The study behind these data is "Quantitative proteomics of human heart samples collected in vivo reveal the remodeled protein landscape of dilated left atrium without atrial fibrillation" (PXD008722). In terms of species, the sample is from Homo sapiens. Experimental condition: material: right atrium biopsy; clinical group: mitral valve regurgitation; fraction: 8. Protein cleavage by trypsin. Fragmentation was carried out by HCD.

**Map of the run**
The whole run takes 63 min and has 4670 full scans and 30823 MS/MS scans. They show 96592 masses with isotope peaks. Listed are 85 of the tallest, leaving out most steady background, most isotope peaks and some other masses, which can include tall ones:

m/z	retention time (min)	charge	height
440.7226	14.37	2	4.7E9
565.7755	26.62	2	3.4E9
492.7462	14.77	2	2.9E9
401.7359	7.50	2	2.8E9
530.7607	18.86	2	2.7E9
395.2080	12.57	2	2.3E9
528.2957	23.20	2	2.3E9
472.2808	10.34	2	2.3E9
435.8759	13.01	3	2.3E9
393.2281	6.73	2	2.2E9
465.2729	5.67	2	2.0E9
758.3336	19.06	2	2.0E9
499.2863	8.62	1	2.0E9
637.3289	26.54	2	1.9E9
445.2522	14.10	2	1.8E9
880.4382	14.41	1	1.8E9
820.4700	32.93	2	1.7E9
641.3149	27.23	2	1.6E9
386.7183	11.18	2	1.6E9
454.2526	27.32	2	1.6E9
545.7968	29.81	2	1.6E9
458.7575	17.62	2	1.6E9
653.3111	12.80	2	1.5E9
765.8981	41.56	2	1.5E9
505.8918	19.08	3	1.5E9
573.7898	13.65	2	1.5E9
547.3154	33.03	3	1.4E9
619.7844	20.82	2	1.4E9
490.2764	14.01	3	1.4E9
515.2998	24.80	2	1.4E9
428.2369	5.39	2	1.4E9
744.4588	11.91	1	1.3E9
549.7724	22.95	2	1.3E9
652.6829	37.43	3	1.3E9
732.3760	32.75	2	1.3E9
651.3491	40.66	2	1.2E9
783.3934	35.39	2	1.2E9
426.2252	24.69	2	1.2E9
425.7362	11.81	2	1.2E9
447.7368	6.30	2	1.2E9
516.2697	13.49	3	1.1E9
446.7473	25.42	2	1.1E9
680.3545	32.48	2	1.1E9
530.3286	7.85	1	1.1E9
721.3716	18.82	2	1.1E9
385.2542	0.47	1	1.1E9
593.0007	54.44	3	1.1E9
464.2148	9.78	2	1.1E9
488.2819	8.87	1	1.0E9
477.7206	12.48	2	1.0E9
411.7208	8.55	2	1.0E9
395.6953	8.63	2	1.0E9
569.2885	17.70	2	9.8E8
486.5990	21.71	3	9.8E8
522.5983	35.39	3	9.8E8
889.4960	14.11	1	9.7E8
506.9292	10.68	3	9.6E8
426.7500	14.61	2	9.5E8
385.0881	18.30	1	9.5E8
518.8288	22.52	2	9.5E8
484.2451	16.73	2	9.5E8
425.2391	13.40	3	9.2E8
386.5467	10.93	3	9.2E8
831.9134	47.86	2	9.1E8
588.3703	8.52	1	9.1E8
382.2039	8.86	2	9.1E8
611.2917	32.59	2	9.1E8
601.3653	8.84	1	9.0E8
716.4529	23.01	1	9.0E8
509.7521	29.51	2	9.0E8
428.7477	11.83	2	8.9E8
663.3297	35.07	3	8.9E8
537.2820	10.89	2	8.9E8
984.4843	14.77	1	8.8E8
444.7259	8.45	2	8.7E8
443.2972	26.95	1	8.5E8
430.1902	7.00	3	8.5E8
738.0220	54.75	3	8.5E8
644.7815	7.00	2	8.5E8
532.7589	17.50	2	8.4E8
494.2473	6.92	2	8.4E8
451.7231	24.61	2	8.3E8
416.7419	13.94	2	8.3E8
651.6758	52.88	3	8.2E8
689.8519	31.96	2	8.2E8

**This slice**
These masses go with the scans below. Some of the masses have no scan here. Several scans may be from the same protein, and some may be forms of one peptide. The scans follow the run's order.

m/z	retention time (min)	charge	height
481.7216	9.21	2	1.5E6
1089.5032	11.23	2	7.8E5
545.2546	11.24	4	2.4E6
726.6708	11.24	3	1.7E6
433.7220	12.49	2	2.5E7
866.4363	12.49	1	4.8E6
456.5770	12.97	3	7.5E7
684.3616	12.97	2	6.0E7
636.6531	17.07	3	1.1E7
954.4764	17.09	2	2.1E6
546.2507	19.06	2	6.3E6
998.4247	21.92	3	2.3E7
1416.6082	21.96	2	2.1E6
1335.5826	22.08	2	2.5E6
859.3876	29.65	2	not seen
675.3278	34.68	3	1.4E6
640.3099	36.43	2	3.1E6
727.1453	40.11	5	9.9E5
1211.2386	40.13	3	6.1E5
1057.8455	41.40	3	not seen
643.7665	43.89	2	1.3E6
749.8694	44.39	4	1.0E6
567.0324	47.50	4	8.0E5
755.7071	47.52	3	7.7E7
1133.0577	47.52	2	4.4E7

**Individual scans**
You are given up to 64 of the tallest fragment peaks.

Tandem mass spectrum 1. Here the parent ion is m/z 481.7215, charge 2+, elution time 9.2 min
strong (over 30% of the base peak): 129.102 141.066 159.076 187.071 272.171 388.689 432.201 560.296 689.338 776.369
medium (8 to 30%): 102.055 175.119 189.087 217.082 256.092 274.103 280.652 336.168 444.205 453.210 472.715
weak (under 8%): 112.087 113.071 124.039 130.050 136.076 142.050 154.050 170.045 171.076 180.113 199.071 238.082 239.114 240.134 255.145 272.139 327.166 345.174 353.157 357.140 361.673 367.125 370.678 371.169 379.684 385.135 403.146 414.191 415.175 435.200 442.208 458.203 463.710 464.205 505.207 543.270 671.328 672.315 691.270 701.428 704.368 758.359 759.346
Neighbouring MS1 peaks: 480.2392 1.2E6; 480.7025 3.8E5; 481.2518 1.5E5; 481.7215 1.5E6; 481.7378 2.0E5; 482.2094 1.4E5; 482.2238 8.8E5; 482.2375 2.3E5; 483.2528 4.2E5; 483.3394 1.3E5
Top hit: GESEKC(cam)PR (prob. 0.99)
From: Cysteine and glycine-rich protein 3 (CSRP3, P50461)
Marked peaks:
immonium E 102.055
immonium R-17 112.087
a2 159.076
y1 175.119
b2 187.071
int(ES-28) 189.087
int(ES-18) 199.071
int(ES) 217.082
y2-17 255.145
b3-18 256.092
y4-17^2 272.139
y2 272.171
b3 274.103
y4^2 280.652
y5-18^2 336.168
y5^2 345.174
y6-18^2 379.684
b4-18 385.135
y6^2 388.689
b4 403.146
y3-18 414.191
y3-17 415.175
y3 432.201
y7-18^2 444.205
y7^2 453.210
parent-18^2 472.715
int(SEKC(cam)) 505.207
y4-17 543.270
y4 560.296
y5-18 671.328
y5-17 672.315
y5 689.338
b6 691.270
y6-18 758.359
y6-17 759.346
y6 776.369

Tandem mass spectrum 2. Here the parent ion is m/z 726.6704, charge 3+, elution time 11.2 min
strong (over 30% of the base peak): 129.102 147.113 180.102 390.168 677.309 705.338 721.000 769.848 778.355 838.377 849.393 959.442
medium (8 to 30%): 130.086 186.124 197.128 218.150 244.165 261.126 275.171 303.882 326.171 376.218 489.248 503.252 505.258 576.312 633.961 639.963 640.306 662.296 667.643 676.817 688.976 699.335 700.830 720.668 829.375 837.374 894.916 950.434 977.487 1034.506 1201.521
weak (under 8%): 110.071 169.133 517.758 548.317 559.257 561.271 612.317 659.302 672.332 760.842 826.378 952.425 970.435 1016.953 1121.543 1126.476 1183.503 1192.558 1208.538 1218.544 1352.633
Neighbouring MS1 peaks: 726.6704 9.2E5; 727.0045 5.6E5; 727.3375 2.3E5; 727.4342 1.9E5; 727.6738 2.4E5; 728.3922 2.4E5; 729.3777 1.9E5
Top hit: LM(ox)ELHGEGSSSGKATGDETGAK (prob. 0.99)
From: Small ribosomal subunit protein eS1 (RPS3A, P61247)
Marked peaks:
immonium H 110.071
y1-18 129.102
y1-17 130.086
y1 147.113
y4-17^2 180.102
int(GK) 186.124
b2-64 197.128
y2 218.150
b2 261.126
y3 275.171
b3-64 326.171
y4 376.218
b3 390.168
y10^2 489.248
b4 503.252
y5 505.258
y11^2 517.758
y12^2 561.271
b5-64 576.312
a5 612.317
y20^3 639.963
b5 640.306
y7-18 659.302
y15^2 676.817
y7 677.309
y21^3 688.976
b14^2 700.830
parent-64^3 705.338
parent-18^3 720.668
parent-17^3 721.000
y17-18^2 760.842
y17^2 769.848
y8 778.355
b7 826.378
y18-18^2 829.375
b17^2 837.374
y18^2 838.377
y9 849.393
y19^2 894.916
y20-18^2 950.434
b19^2 952.425
y20^2 959.442
b9 970.435
y10 977.487
y11 1034.506
y12 1121.543
b11-18 1126.476
b12-18 1183.503
b12 1201.521
y15 1352.633

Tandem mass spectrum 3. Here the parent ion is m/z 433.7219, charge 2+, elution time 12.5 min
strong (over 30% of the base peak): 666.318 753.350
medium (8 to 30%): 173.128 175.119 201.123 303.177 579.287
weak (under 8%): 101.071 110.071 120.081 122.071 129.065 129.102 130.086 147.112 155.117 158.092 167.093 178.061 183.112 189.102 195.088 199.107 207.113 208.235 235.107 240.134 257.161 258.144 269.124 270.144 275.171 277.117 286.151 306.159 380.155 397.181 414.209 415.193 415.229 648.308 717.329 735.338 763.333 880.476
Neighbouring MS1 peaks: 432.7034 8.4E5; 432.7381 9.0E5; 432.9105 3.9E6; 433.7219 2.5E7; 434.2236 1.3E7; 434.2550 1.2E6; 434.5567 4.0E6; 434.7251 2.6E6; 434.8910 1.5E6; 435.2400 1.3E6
Top hit: ISSFEQR (prob. 0.99)
From: Myopalladin (MYPN, Q86TC9)
Marked peaks:
immonium Q 101.071
immonium F 120.081
y1-17 158.092
a2 173.128
y1 175.119
b2-18 183.112
b2 201.123
int(SF-28) 207.113
int(SF) 235.107
b3-18 270.144
int(FE) 277.117
y2-17 286.151
y2 303.177
y3-18 414.209
y3-17 415.193
y4 579.287
y5-18 648.308
y5 666.318
y6-18 735.338
y6 753.350

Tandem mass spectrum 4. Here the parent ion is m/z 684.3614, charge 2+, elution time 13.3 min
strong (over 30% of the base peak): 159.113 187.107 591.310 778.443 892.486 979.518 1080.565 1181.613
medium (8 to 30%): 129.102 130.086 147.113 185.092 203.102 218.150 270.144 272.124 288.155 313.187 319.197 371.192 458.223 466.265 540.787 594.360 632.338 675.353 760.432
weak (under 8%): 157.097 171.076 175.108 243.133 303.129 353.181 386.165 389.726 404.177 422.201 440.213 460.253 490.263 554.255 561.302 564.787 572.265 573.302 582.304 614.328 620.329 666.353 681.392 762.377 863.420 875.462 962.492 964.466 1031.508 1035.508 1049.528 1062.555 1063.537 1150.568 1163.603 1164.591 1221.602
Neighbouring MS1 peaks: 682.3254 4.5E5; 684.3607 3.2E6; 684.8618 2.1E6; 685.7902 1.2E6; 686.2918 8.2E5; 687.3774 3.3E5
Top hit: SVTTSNPSKFTAK (prob. 0.99)
From: Cysteine and glycine-rich protein 3 (CSRP3, P50461)
Marked peaks:
y1-18 129.102
y1-17 130.086
y1 147.113
int(PS-28) 157.097
a2 159.113
int(TT-28) 175.108
int(PS) 185.092
b2 187.107
int(TT) 203.102
y2 218.150
b3-18 270.144
b3 288.155
int(TSN) 303.129
int(PSK) 313.187
y3 319.197
b4-18 371.192
int(SNPS) 386.165
y7^2 389.726
int(TTSN) 404.177
b5-18 458.223
int(PSKF) 460.253
y4 466.265
y9^2 490.263
y10^2 540.787
int(PSKFT) 561.302
b6-18 572.265
y11-18^2 582.304
y11^2 591.310
y5 594.360
int(PSKFTA) 632.338
parent-18^2 675.353
y6 681.392
y7-18 760.432
y7 778.443
y8-17 875.462
y8 892.486
y9-17 962.492
y9 979.518
b10-18 1031.508
b10 1049.528
y10-18 1062.555
y10-17 1063.537
y10 1080.565
b11 1150.568
y11-18 1163.603
y11-17 1164.591
y11 1181.613
b12 1221.602

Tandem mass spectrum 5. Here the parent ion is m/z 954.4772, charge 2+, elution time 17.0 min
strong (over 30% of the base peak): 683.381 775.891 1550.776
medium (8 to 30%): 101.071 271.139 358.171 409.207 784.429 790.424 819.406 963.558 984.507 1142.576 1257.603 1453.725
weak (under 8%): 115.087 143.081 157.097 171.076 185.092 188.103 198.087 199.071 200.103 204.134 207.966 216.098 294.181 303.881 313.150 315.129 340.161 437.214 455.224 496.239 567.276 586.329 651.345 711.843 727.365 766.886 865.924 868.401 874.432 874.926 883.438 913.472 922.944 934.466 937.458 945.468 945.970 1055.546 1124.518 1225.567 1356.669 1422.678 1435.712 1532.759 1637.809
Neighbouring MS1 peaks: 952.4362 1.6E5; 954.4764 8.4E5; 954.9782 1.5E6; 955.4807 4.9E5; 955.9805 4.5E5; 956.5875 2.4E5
Top hit: AAQSPPVDSAAETPPREGK (prob. 0.99)
From: Heat shock protein beta-3 (HSPB3, Q12988)
Marked peaks:
immonium Q 101.071
a2 115.087
b2 143.081
int(SP-28) 157.097
int(SP) 185.092
int(QS-28) 188.103
int(QS-18) 198.087
int(AQ) 200.103
y2 204.134
int(QS) 216.098
b3 271.139
int(PPV) 294.181
int(QSP) 313.150
b4-18 340.161
b4 358.171
int(PPVD) 409.207
b5-18 437.214
b5 455.224
int(PPVDS) 496.239
int(PPVDSA) 567.276
y5 586.329
b7 651.345
y6 683.381
y14^2 727.365
y15-18^2 766.886
y15^2 775.891
y7 784.429
y16^2 819.406
y17-18^2 874.432
y17-17^2 874.926
y17^2 883.438
y8 913.472
parent-18^2 945.468
parent-18^2 iso1 945.970
y9 984.507
y10 1055.546
b12 1124.518
y11 1142.576
b13 1225.567
y12 1257.603
y13 1356.669
y14-18 1435.712
y14 1453.725
y15-18 1532.759
y15 1550.776
y16 1637.809

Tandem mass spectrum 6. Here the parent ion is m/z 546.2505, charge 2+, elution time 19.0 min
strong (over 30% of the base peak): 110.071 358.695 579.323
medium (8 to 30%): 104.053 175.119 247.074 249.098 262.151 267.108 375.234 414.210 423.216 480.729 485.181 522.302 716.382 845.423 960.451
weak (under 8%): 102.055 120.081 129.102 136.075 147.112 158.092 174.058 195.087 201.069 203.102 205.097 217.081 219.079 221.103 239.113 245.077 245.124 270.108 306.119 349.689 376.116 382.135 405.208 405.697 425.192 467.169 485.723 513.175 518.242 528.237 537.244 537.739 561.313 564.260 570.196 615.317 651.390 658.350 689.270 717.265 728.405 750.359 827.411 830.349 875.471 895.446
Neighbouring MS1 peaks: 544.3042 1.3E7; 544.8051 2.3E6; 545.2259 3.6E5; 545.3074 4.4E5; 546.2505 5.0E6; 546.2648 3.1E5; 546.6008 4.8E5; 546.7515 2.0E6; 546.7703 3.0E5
Top hit: MDEHGFISR (prob. 0.99)
From: Heat shock protein beta-3 (HSPB3, Q12988)
Marked peaks:
immonium E 102.055
immonium M 104.053
immonium H 110.071
immonium F 120.081
y1-17 158.092
y1 175.119
int(HG) 195.087
int(GF) 205.097
int(DE-28) 217.081
a2 219.079
int(EH-28) 239.113
int(DE) 245.077
y2-17 245.124
b2 247.074
int(EH-18) 249.098
y2 262.151
int(EH) 267.108
y6-18^2 349.689
y6^2 358.695
y3 375.234
b3 376.116
int(DEH) 382.135
y7-18^2 414.210
y7^2 423.216
y8^2 480.729
a4 485.181
b4 513.175
y4 522.302
parent-18^2 537.244
parent-17^2 537.739
y5-18 561.313
b5 570.196
y5 579.323
a6 689.270
y6 716.382
b6 717.265
y7-18 827.411
b7 830.349
y7 845.423
y8 960.451

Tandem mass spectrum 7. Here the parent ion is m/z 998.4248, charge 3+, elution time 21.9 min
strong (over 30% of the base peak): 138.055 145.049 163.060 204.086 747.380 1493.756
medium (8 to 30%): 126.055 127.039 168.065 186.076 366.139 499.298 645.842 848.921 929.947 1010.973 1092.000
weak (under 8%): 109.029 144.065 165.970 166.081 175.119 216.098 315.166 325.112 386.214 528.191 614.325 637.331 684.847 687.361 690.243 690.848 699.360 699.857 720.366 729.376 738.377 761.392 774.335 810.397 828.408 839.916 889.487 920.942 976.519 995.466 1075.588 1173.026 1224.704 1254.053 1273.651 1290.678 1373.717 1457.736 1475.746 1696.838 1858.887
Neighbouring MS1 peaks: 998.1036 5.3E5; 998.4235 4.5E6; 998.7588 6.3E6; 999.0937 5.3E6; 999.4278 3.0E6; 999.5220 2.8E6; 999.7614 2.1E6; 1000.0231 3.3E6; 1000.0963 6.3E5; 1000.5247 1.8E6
Top hit: TN(HexNAc2Hex8)VSKFDLPNR (prob. 0.90)
From: Sarcalumenin (SRL, Q86TD4)
Marked peaks:
HexNAc fragment oxonium 138.055
HexNAc fragment oxonium 144.065
HexNAc-2H2O oxonium 168.065
y1 175.119
HexNAc-H2O oxonium 186.076
HexNAc oxonium 204.086
b2 216.098
b3 315.166
HexHexNAc oxonium 366.139
y3 386.214
y4 499.298
Hex2HexNAc oxonium 528.191
y5 614.325
Y0^2 645.842
Y1^2 747.380
y6 761.392
Y2^2 848.921
y7 889.487
Y3^2 929.947
y8 976.519
Y4^2 1010.973
y9 1075.588
Y5^2 1092.000
Y0 1290.678
Y1 1493.756
Y2 1696.838
Y3 1858.887

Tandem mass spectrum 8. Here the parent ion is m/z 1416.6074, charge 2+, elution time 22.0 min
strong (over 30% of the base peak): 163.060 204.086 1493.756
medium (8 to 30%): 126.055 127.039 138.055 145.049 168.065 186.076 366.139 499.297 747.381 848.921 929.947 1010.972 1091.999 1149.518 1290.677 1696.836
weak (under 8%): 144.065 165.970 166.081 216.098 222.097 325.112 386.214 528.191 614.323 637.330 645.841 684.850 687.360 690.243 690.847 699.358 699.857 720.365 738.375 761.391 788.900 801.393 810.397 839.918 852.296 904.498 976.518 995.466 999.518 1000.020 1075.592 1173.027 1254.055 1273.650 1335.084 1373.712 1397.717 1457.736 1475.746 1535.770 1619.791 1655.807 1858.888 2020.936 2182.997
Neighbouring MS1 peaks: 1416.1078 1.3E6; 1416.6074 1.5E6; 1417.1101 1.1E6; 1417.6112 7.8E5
Top hit: TN(HexNAc2Hex7)VSKFDLPNR selected as M+1 (prob. 0.90)
From: Sarcalumenin (SRL, Q86TD4)
Marked peaks:
HexNAc fragment oxonium 138.055
HexNAc fragment oxonium 144.065
HexNAc-2H2O oxonium 168.065
HexNAc-H2O oxonium 186.076
HexNAc oxonium 204.086
b2 216.098
HexHexNAc oxonium 366.139
y3 386.214
y4 499.297
Hex2HexNAc oxonium 528.191
y5 614.323
Y0^2 645.841
Y1^2 747.381
y6 761.391
Y2^2 848.921
Y3^2 929.947
y8 976.518
Y4^2 1010.972
y9 1075.592
Y5^2 1091.999
Y0 1290.677
Y1 1493.756
Y2 1696.836
Y3 1858.888
Y4 2020.936
Y5 2182.997

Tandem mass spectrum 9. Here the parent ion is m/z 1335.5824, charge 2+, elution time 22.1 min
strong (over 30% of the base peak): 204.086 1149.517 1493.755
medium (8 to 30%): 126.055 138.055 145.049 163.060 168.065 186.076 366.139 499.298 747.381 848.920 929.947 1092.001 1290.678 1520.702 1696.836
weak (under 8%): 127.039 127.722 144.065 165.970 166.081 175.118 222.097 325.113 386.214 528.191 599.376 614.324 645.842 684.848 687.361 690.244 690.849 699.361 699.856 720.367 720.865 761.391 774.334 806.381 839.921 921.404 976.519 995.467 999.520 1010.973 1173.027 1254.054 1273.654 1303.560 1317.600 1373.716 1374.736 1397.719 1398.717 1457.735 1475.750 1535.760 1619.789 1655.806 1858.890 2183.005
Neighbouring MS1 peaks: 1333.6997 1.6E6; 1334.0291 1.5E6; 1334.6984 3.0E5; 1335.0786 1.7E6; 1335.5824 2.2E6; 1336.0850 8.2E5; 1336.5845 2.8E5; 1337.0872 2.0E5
Top hit: TN(HexNAc2Hex6)VSKFDLPNR selected as M+1 (prob. 0.90)
From: Sarcalumenin (SRL, Q86TD4)
Marked peaks:
HexNAc fragment oxonium 138.055
HexNAc fragment oxonium 144.065
HexNAc-2H2O oxonium 168.065
y1 175.118
HexNAc-H2O oxonium 186.076
HexNAc oxonium 204.086
HexHexNAc oxonium 366.139
y3 386.214
y4 499.298
Hex2HexNAc oxonium 528.191
y5 614.324
Y0^2 645.842
Y1^2 747.381
y6 761.391
Y2^2 848.920
Y3^2 929.947
y8 976.519
Y4^2 1010.973
Y5^2 1092.001
Y0 1290.678
Y1 1493.755
Y2 1696.836
Y3 1858.890
Y5 2183.005

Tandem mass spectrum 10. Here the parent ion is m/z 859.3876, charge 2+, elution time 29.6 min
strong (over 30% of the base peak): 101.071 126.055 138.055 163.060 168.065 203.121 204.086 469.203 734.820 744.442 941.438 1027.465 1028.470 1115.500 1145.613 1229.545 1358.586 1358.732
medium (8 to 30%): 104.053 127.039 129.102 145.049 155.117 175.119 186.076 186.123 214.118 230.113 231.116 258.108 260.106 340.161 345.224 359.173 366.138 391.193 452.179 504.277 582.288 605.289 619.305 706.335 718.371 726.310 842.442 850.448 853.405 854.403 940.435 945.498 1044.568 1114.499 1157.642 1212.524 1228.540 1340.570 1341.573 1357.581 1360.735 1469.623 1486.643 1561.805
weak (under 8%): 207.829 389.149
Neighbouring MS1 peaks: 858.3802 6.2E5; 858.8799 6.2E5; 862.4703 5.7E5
Top hit: VMQENSSSFSDLSER selected as M+2 (prob. 0.95)
From: Myopalladin (MYPN, Q86TC9)
Marked peaks:
immonium Q 101.071
immonium M 104.053
y1 175.119
a2 203.121
b2 231.116
b3 359.173
int(MQE) 389.149
y3 391.193
y4 504.277
y5 619.305
y6 706.335
y7 853.405
y7 iso1 854.403
y8 940.435
y8 iso1 941.438
y9 1027.465
y9 iso1 1028.470
y10 1114.499
y10 iso1 1115.500
y11 1228.540
y11 iso1 1229.545
y12-17 1340.570
y12-17 iso1 1341.573
y12 1357.581
y12 iso1 1358.586

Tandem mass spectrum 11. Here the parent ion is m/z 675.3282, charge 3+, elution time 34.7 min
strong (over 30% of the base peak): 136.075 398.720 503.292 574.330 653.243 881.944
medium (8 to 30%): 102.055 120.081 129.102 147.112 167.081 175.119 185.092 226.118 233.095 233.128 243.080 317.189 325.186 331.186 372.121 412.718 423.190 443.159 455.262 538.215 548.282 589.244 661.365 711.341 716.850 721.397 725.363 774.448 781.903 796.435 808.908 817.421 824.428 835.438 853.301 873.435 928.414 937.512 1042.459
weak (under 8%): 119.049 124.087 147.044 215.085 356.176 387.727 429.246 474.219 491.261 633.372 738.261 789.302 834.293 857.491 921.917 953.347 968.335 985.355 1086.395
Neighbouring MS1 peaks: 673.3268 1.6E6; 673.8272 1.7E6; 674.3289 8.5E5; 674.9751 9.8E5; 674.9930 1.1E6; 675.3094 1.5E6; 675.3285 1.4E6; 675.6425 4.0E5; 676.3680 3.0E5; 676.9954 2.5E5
Top hit: unknown

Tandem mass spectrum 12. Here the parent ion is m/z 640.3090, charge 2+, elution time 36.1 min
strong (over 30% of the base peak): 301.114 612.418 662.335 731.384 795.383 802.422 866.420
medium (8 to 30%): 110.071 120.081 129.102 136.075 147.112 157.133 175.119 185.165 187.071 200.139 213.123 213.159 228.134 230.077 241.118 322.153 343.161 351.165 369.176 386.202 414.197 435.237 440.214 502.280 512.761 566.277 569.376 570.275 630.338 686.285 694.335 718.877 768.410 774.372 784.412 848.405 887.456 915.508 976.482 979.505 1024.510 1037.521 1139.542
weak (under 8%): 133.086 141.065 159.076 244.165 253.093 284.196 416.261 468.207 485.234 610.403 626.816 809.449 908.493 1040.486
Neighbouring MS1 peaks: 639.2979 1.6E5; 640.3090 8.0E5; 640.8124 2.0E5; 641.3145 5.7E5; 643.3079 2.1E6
Top hit: ADNLATQMLM(ox)R (prob. 0.99)
From: Sarcalumenin (SRL, Q86TD4)
Marked peaks:
a2 159.076
y1 175.119
b2 187.071
b3 301.114
y2 322.153
int(DNL) 343.161
a4 386.202
b4 414.197
y3 435.237
b5-17 468.207
b5 485.234
y4-64 502.280
y4 566.277
y5-64 630.338
y5 694.335
y6-64 731.384
y6 795.383
y7-64 802.422
y7-18 848.405
y7 866.420
y8-64 915.508
y8 979.505

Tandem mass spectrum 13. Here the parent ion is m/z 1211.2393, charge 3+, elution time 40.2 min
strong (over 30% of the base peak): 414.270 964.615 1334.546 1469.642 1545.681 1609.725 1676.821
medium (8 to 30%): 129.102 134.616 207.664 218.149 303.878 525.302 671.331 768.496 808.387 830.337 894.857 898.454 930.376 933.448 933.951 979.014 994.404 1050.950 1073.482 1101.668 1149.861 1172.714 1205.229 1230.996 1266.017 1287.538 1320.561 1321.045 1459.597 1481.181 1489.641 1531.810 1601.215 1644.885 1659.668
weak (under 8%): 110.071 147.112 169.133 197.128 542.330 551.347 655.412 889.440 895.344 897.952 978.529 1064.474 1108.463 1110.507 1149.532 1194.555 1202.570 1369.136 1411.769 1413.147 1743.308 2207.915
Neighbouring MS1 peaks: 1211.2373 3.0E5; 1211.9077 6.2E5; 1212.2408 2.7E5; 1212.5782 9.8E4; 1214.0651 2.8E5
Top hit: GKLEGADHSC(cam)TMGDAEEAQIDDEAHPVLLQPVAK (prob. 0.99)
From: A-kinase anchor protein 13 (AKAP13, Q12802)
Marked peaks:
immonium H 110.071
y1-18 129.102
y1 147.112
int(PV-28) 169.133
int(PV) 197.128
y2 218.149
y4 414.270
y5-17 525.302
y5 542.330
y10^2 551.347
y6 655.412
b7 671.331
y7 768.496
b8 808.387
b16^2 830.337
b17^2 894.857
b18^2 930.376
y9 964.615
b19^2 994.404
b20^2 1050.950
y10 1101.668
b21^2 1108.463
y32^3 1149.532
y32^3 iso1 1149.861
y11 1172.714
parent-18^3 1205.229
b24^2 1266.017
b12 1287.538
b25^2 1334.546
y25^2 1369.136
b14 1459.597
y27^2 1481.181
y14 1531.810
b29^2 1545.681
b30-17^2 1601.215
b30^2 1609.725
y15 1644.885
b16 1659.668
b33^2 1743.308

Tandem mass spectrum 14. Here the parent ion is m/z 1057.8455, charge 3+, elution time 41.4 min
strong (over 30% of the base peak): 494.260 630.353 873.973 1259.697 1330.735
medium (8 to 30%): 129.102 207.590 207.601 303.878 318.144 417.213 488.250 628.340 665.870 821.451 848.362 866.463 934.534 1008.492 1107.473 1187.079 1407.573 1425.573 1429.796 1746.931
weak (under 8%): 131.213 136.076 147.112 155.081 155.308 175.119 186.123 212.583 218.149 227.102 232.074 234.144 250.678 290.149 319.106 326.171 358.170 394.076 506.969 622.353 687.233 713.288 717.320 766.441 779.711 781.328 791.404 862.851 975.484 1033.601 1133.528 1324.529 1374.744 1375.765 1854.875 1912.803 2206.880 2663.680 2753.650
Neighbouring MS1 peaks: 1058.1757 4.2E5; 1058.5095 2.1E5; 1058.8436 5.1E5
Top hit: MEGKGDVMSTAC(cam)GTPGYVAPEVLAQKPYSK (prob. 0.99)
From: Calcium/calmodulin-dependent protein kinase type 1D (CAMK1D, Q8IU85)
Marked peaks:
y1-18 129.102
immonium Y 136.076
y1 147.112
int(PG) 155.081
int(GK) 186.123
int(PE) 227.102
int(AC(cam)) 232.074
y2 234.144
int(PGY) 318.144
int(C(cam)GT) 319.106
int(PEV) 326.171
int(GKGD) 358.170
int(PGYV) 417.213
int(PGYVA) 488.250
y4 494.260
y5 622.353
y11^2 630.353
y12^2 665.870
b14^2 713.288
b7 717.320
b16-18^2 781.328
y7 821.451
b8 848.362
b17-18^2 862.851
y16^2 873.973
y8 934.534
y9 1033.601
b11 1107.473
y11 1259.697
b13 1324.529
y12 1330.735
b14-18 1407.573
b14 1425.573
y13 1429.796
y16 1746.931
b19 1912.803

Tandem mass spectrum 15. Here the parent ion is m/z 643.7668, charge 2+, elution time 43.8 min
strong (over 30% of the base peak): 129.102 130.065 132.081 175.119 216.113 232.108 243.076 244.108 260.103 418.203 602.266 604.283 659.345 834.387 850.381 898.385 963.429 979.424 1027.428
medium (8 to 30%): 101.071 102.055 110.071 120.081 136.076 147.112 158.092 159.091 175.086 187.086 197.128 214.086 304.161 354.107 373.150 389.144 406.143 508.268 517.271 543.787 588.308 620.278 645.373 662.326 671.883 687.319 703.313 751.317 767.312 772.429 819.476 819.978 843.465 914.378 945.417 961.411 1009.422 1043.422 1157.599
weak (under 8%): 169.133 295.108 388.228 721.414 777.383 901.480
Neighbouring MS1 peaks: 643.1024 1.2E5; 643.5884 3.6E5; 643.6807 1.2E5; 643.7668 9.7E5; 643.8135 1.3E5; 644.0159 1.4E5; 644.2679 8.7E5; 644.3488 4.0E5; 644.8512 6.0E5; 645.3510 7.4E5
Top hit: GWEFM(diox)WNER (prob. 0.90)
From: Creatine kinase S-type, mitochondrial (CKMT2, P17540) (or a close relative)
Marked peaks:
immonium E 102.055
immonium F 120.081
y1-17 158.092
immonium W 159.091
y1 175.119
a2 216.113
b2 244.108
y2 304.161
b3 373.150
y3 418.203
y4 604.283
y5 767.312
y6 914.378
y7 1043.422

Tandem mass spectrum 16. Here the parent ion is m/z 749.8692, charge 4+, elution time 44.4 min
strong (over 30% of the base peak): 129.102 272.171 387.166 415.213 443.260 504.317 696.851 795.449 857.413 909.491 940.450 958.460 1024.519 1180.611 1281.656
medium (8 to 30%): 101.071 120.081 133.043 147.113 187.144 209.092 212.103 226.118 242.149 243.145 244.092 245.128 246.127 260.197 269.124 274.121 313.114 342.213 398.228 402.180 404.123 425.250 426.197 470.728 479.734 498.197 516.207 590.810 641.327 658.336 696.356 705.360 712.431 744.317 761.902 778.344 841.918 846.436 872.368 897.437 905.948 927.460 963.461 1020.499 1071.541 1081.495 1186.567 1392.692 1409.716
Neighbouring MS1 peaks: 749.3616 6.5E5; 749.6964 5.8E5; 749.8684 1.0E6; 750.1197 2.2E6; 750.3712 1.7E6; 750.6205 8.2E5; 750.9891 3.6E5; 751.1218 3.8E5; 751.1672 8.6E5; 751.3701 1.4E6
Top hit: NKVTPN(-nh3)GYTLDQC(cam)IQTGVDNPGHPFIK (prob. 0.70); or something else (prob. 0.30)
From: Creatine kinase S-type, mitochondrial (CKMT2, P17540), if the peptide is right
Marked peaks:
immonium Q 101.071
immonium F 120.081
y1-18 129.102
immonium C(cam) 133.043
y1 147.113
int(NP) 212.103
b2-17 226.118
int(IQ) 242.149
b2 243.145
int(DQ) 244.092
int(PF) 245.128
int(C(cam)I-28) 246.127
y2 260.197
int(NPG) 269.124
int(C(cam)I) 274.121
b3 342.213
y7^2 398.228
int(QC(cam)I) 402.180
int(DQC(cam)) 404.123
b4-18 425.250
int(VDNP) 426.197
b4 443.260
b9-18^2 470.728
b9^2 479.734
y4 504.317
int(PN(-nh3)GYT) 516.207
y11^2 590.810
y12^2 641.327
y13-18^2 696.356
y13-17^2 696.851
y13^2 705.360
y14^2 761.902
y7 795.449
y15^2 841.918
b8 857.413
y16-17^2 897.437
y16^2 905.948
y8 909.491
b9-18 940.450
b9 958.460
y17^2 963.461
y9 1024.519
b10 1071.541
y11 1180.611
b11 1186.567
y12 1281.656
y13-17 1392.692
y13 1409.716

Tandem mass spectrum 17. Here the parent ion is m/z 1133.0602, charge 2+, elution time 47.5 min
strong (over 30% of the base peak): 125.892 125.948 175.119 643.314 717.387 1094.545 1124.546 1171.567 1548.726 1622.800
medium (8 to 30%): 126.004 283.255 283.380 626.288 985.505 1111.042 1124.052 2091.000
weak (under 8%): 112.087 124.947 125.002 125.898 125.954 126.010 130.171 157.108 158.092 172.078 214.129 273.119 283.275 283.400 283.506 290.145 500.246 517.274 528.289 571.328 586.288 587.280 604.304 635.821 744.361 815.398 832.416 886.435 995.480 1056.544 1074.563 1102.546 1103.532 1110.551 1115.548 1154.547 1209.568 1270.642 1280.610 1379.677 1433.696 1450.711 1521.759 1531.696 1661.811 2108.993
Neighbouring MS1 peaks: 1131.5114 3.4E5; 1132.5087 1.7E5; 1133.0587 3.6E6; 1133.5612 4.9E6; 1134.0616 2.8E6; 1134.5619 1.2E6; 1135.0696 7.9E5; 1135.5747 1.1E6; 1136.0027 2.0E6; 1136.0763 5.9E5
Top hit: RGTGGVDTAAVADVYDISNIDR (prob. 0.99)
From: Creatine kinase S-type, mitochondrial (CKMT2, P17540)
Marked peaks:
immonium R-17 112.087
y1-18 157.108
y1-17 158.092
y1 175.119
b2 214.129
y2-17 273.119
y2 290.145
y4-17 500.246
y4 517.274
b6 528.289
b13^2 586.288
y5-17 587.280
y5 604.304
b7-17 626.288
b14^2 635.821
b7 643.314
y6 717.387
b8 744.361
b9 815.398
y7 832.416
b10 886.435
b11 985.505
y8 995.480
b12 1056.544
y9 1094.545
parent-18^2 1124.052
parent-17^2 1124.546
b13-17 1154.547
b13 1171.567
y10 1209.568
b14 1270.642
y11 1280.610
y12 1379.677
b15 1433.696
y13 1450.711
y14 1521.759
b16-17 1531.696
b16 1548.726
y15 1622.800
b17 1661.811
b21 2091.000
y21 2108.993

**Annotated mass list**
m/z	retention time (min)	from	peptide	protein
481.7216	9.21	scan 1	GESEKC(cam)PR	CSRP3
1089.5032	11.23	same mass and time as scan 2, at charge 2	LM(ox)ELHGEGSSSGKATGDETGAK	RPS3A
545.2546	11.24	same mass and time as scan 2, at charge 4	LM(ox)ELHGEGSSSGKATGDETGAK	RPS3A
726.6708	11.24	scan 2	LM(ox)ELHGEGSSSGKATGDETGAK	RPS3A
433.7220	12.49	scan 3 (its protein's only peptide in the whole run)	ISSFEQR	MYPN (rests on one peptide)
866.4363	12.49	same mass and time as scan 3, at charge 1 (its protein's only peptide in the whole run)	ISSFEQR	MYPN (rests on one peptide)
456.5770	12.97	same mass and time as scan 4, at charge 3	SVTTSNPSKFTAK	CSRP3
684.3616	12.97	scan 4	SVTTSNPSKFTAK	CSRP3
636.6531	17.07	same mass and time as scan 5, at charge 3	AAQSPPVDSAAETPPREGK	HSPB3
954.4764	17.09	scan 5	AAQSPPVDSAAETPPREGK	HSPB3
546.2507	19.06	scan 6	MDEHGFISR	HSPB3
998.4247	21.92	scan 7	TN(HexNAc2Hex8)VSKFDLPNR	SRL
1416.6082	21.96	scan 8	TN(HexNAc2Hex7)VSKFDLPNR selected as M+1	SRL
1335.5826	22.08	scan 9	TN(HexNAc2Hex6)VSKFDLPNR selected as M+1	SRL
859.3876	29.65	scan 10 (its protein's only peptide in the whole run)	VMQENSSSFSDLSER selected as M+2	MYPN (rests on one peptide)
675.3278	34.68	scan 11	unlabelled	-
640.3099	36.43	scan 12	ADNLATQMLM(ox)R	SRL
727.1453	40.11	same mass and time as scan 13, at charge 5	GKLEGADHSC(cam)TMGDAEEAQIDDEAHPVLLQPVAK	AKAP13
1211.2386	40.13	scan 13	GKLEGADHSC(cam)TMGDAEEAQIDDEAHPVLLQPVAK	AKAP13
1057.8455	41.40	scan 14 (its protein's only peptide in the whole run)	MEGKGDVMSTAC(cam)GTPGYVAPEVLAQKPYSK	CAMK1D (rests on one peptide)
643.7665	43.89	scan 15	GWEFM(diox)WNER	CKMT2 (or a close relative)
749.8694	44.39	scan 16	NKVTPN(-nh3)GYTLDQC(cam)IQTGVDNPGHPFIK (uncertain)	CKMT2, if the peptide is right
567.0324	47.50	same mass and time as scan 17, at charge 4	RGTGGVDTAAVADVYDISNIDR	CKMT2
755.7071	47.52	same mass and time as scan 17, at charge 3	RGTGGVDTAAVADVYDISNIDR	CKMT2
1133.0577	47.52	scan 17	RGTGGVDTAAVADVYDISNIDR	CKMT2

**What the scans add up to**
- Scans 1 and 4: 2 peptides of Cysteine and glycine-rich protein 3 (CSRP3, P50461). These scans cover residues 101-113 and 115-122 of its 194 residues.
- Scans 3 and 10: 2 peptides of Myopalladin (MYPN, Q86TC9). These scans cover residues 191-205 and 905-911 of its 1320 residues.
- Scans 5 and 6: 2 peptides of Heat shock protein beta-3 (HSPB3, Q12988). These scans cover residues 50-68 and 104-112 of its 150 residues.
- Scans 7, 8, 9 and 12: 2 peptides of Sarcalumenin (SRL, Q86TD4). These scans cover residues 257-267 and 388-398 of its 473 residues.
- Scans 15 and 17: 2 peptides of Creatine kinase S-type, mitochondrial (CKMT2, P17540). These scans cover residues 302-310 and 354-375 of its 419 residues. 1 of the peptides could also come from a close relative. Scan 16 may belong here too.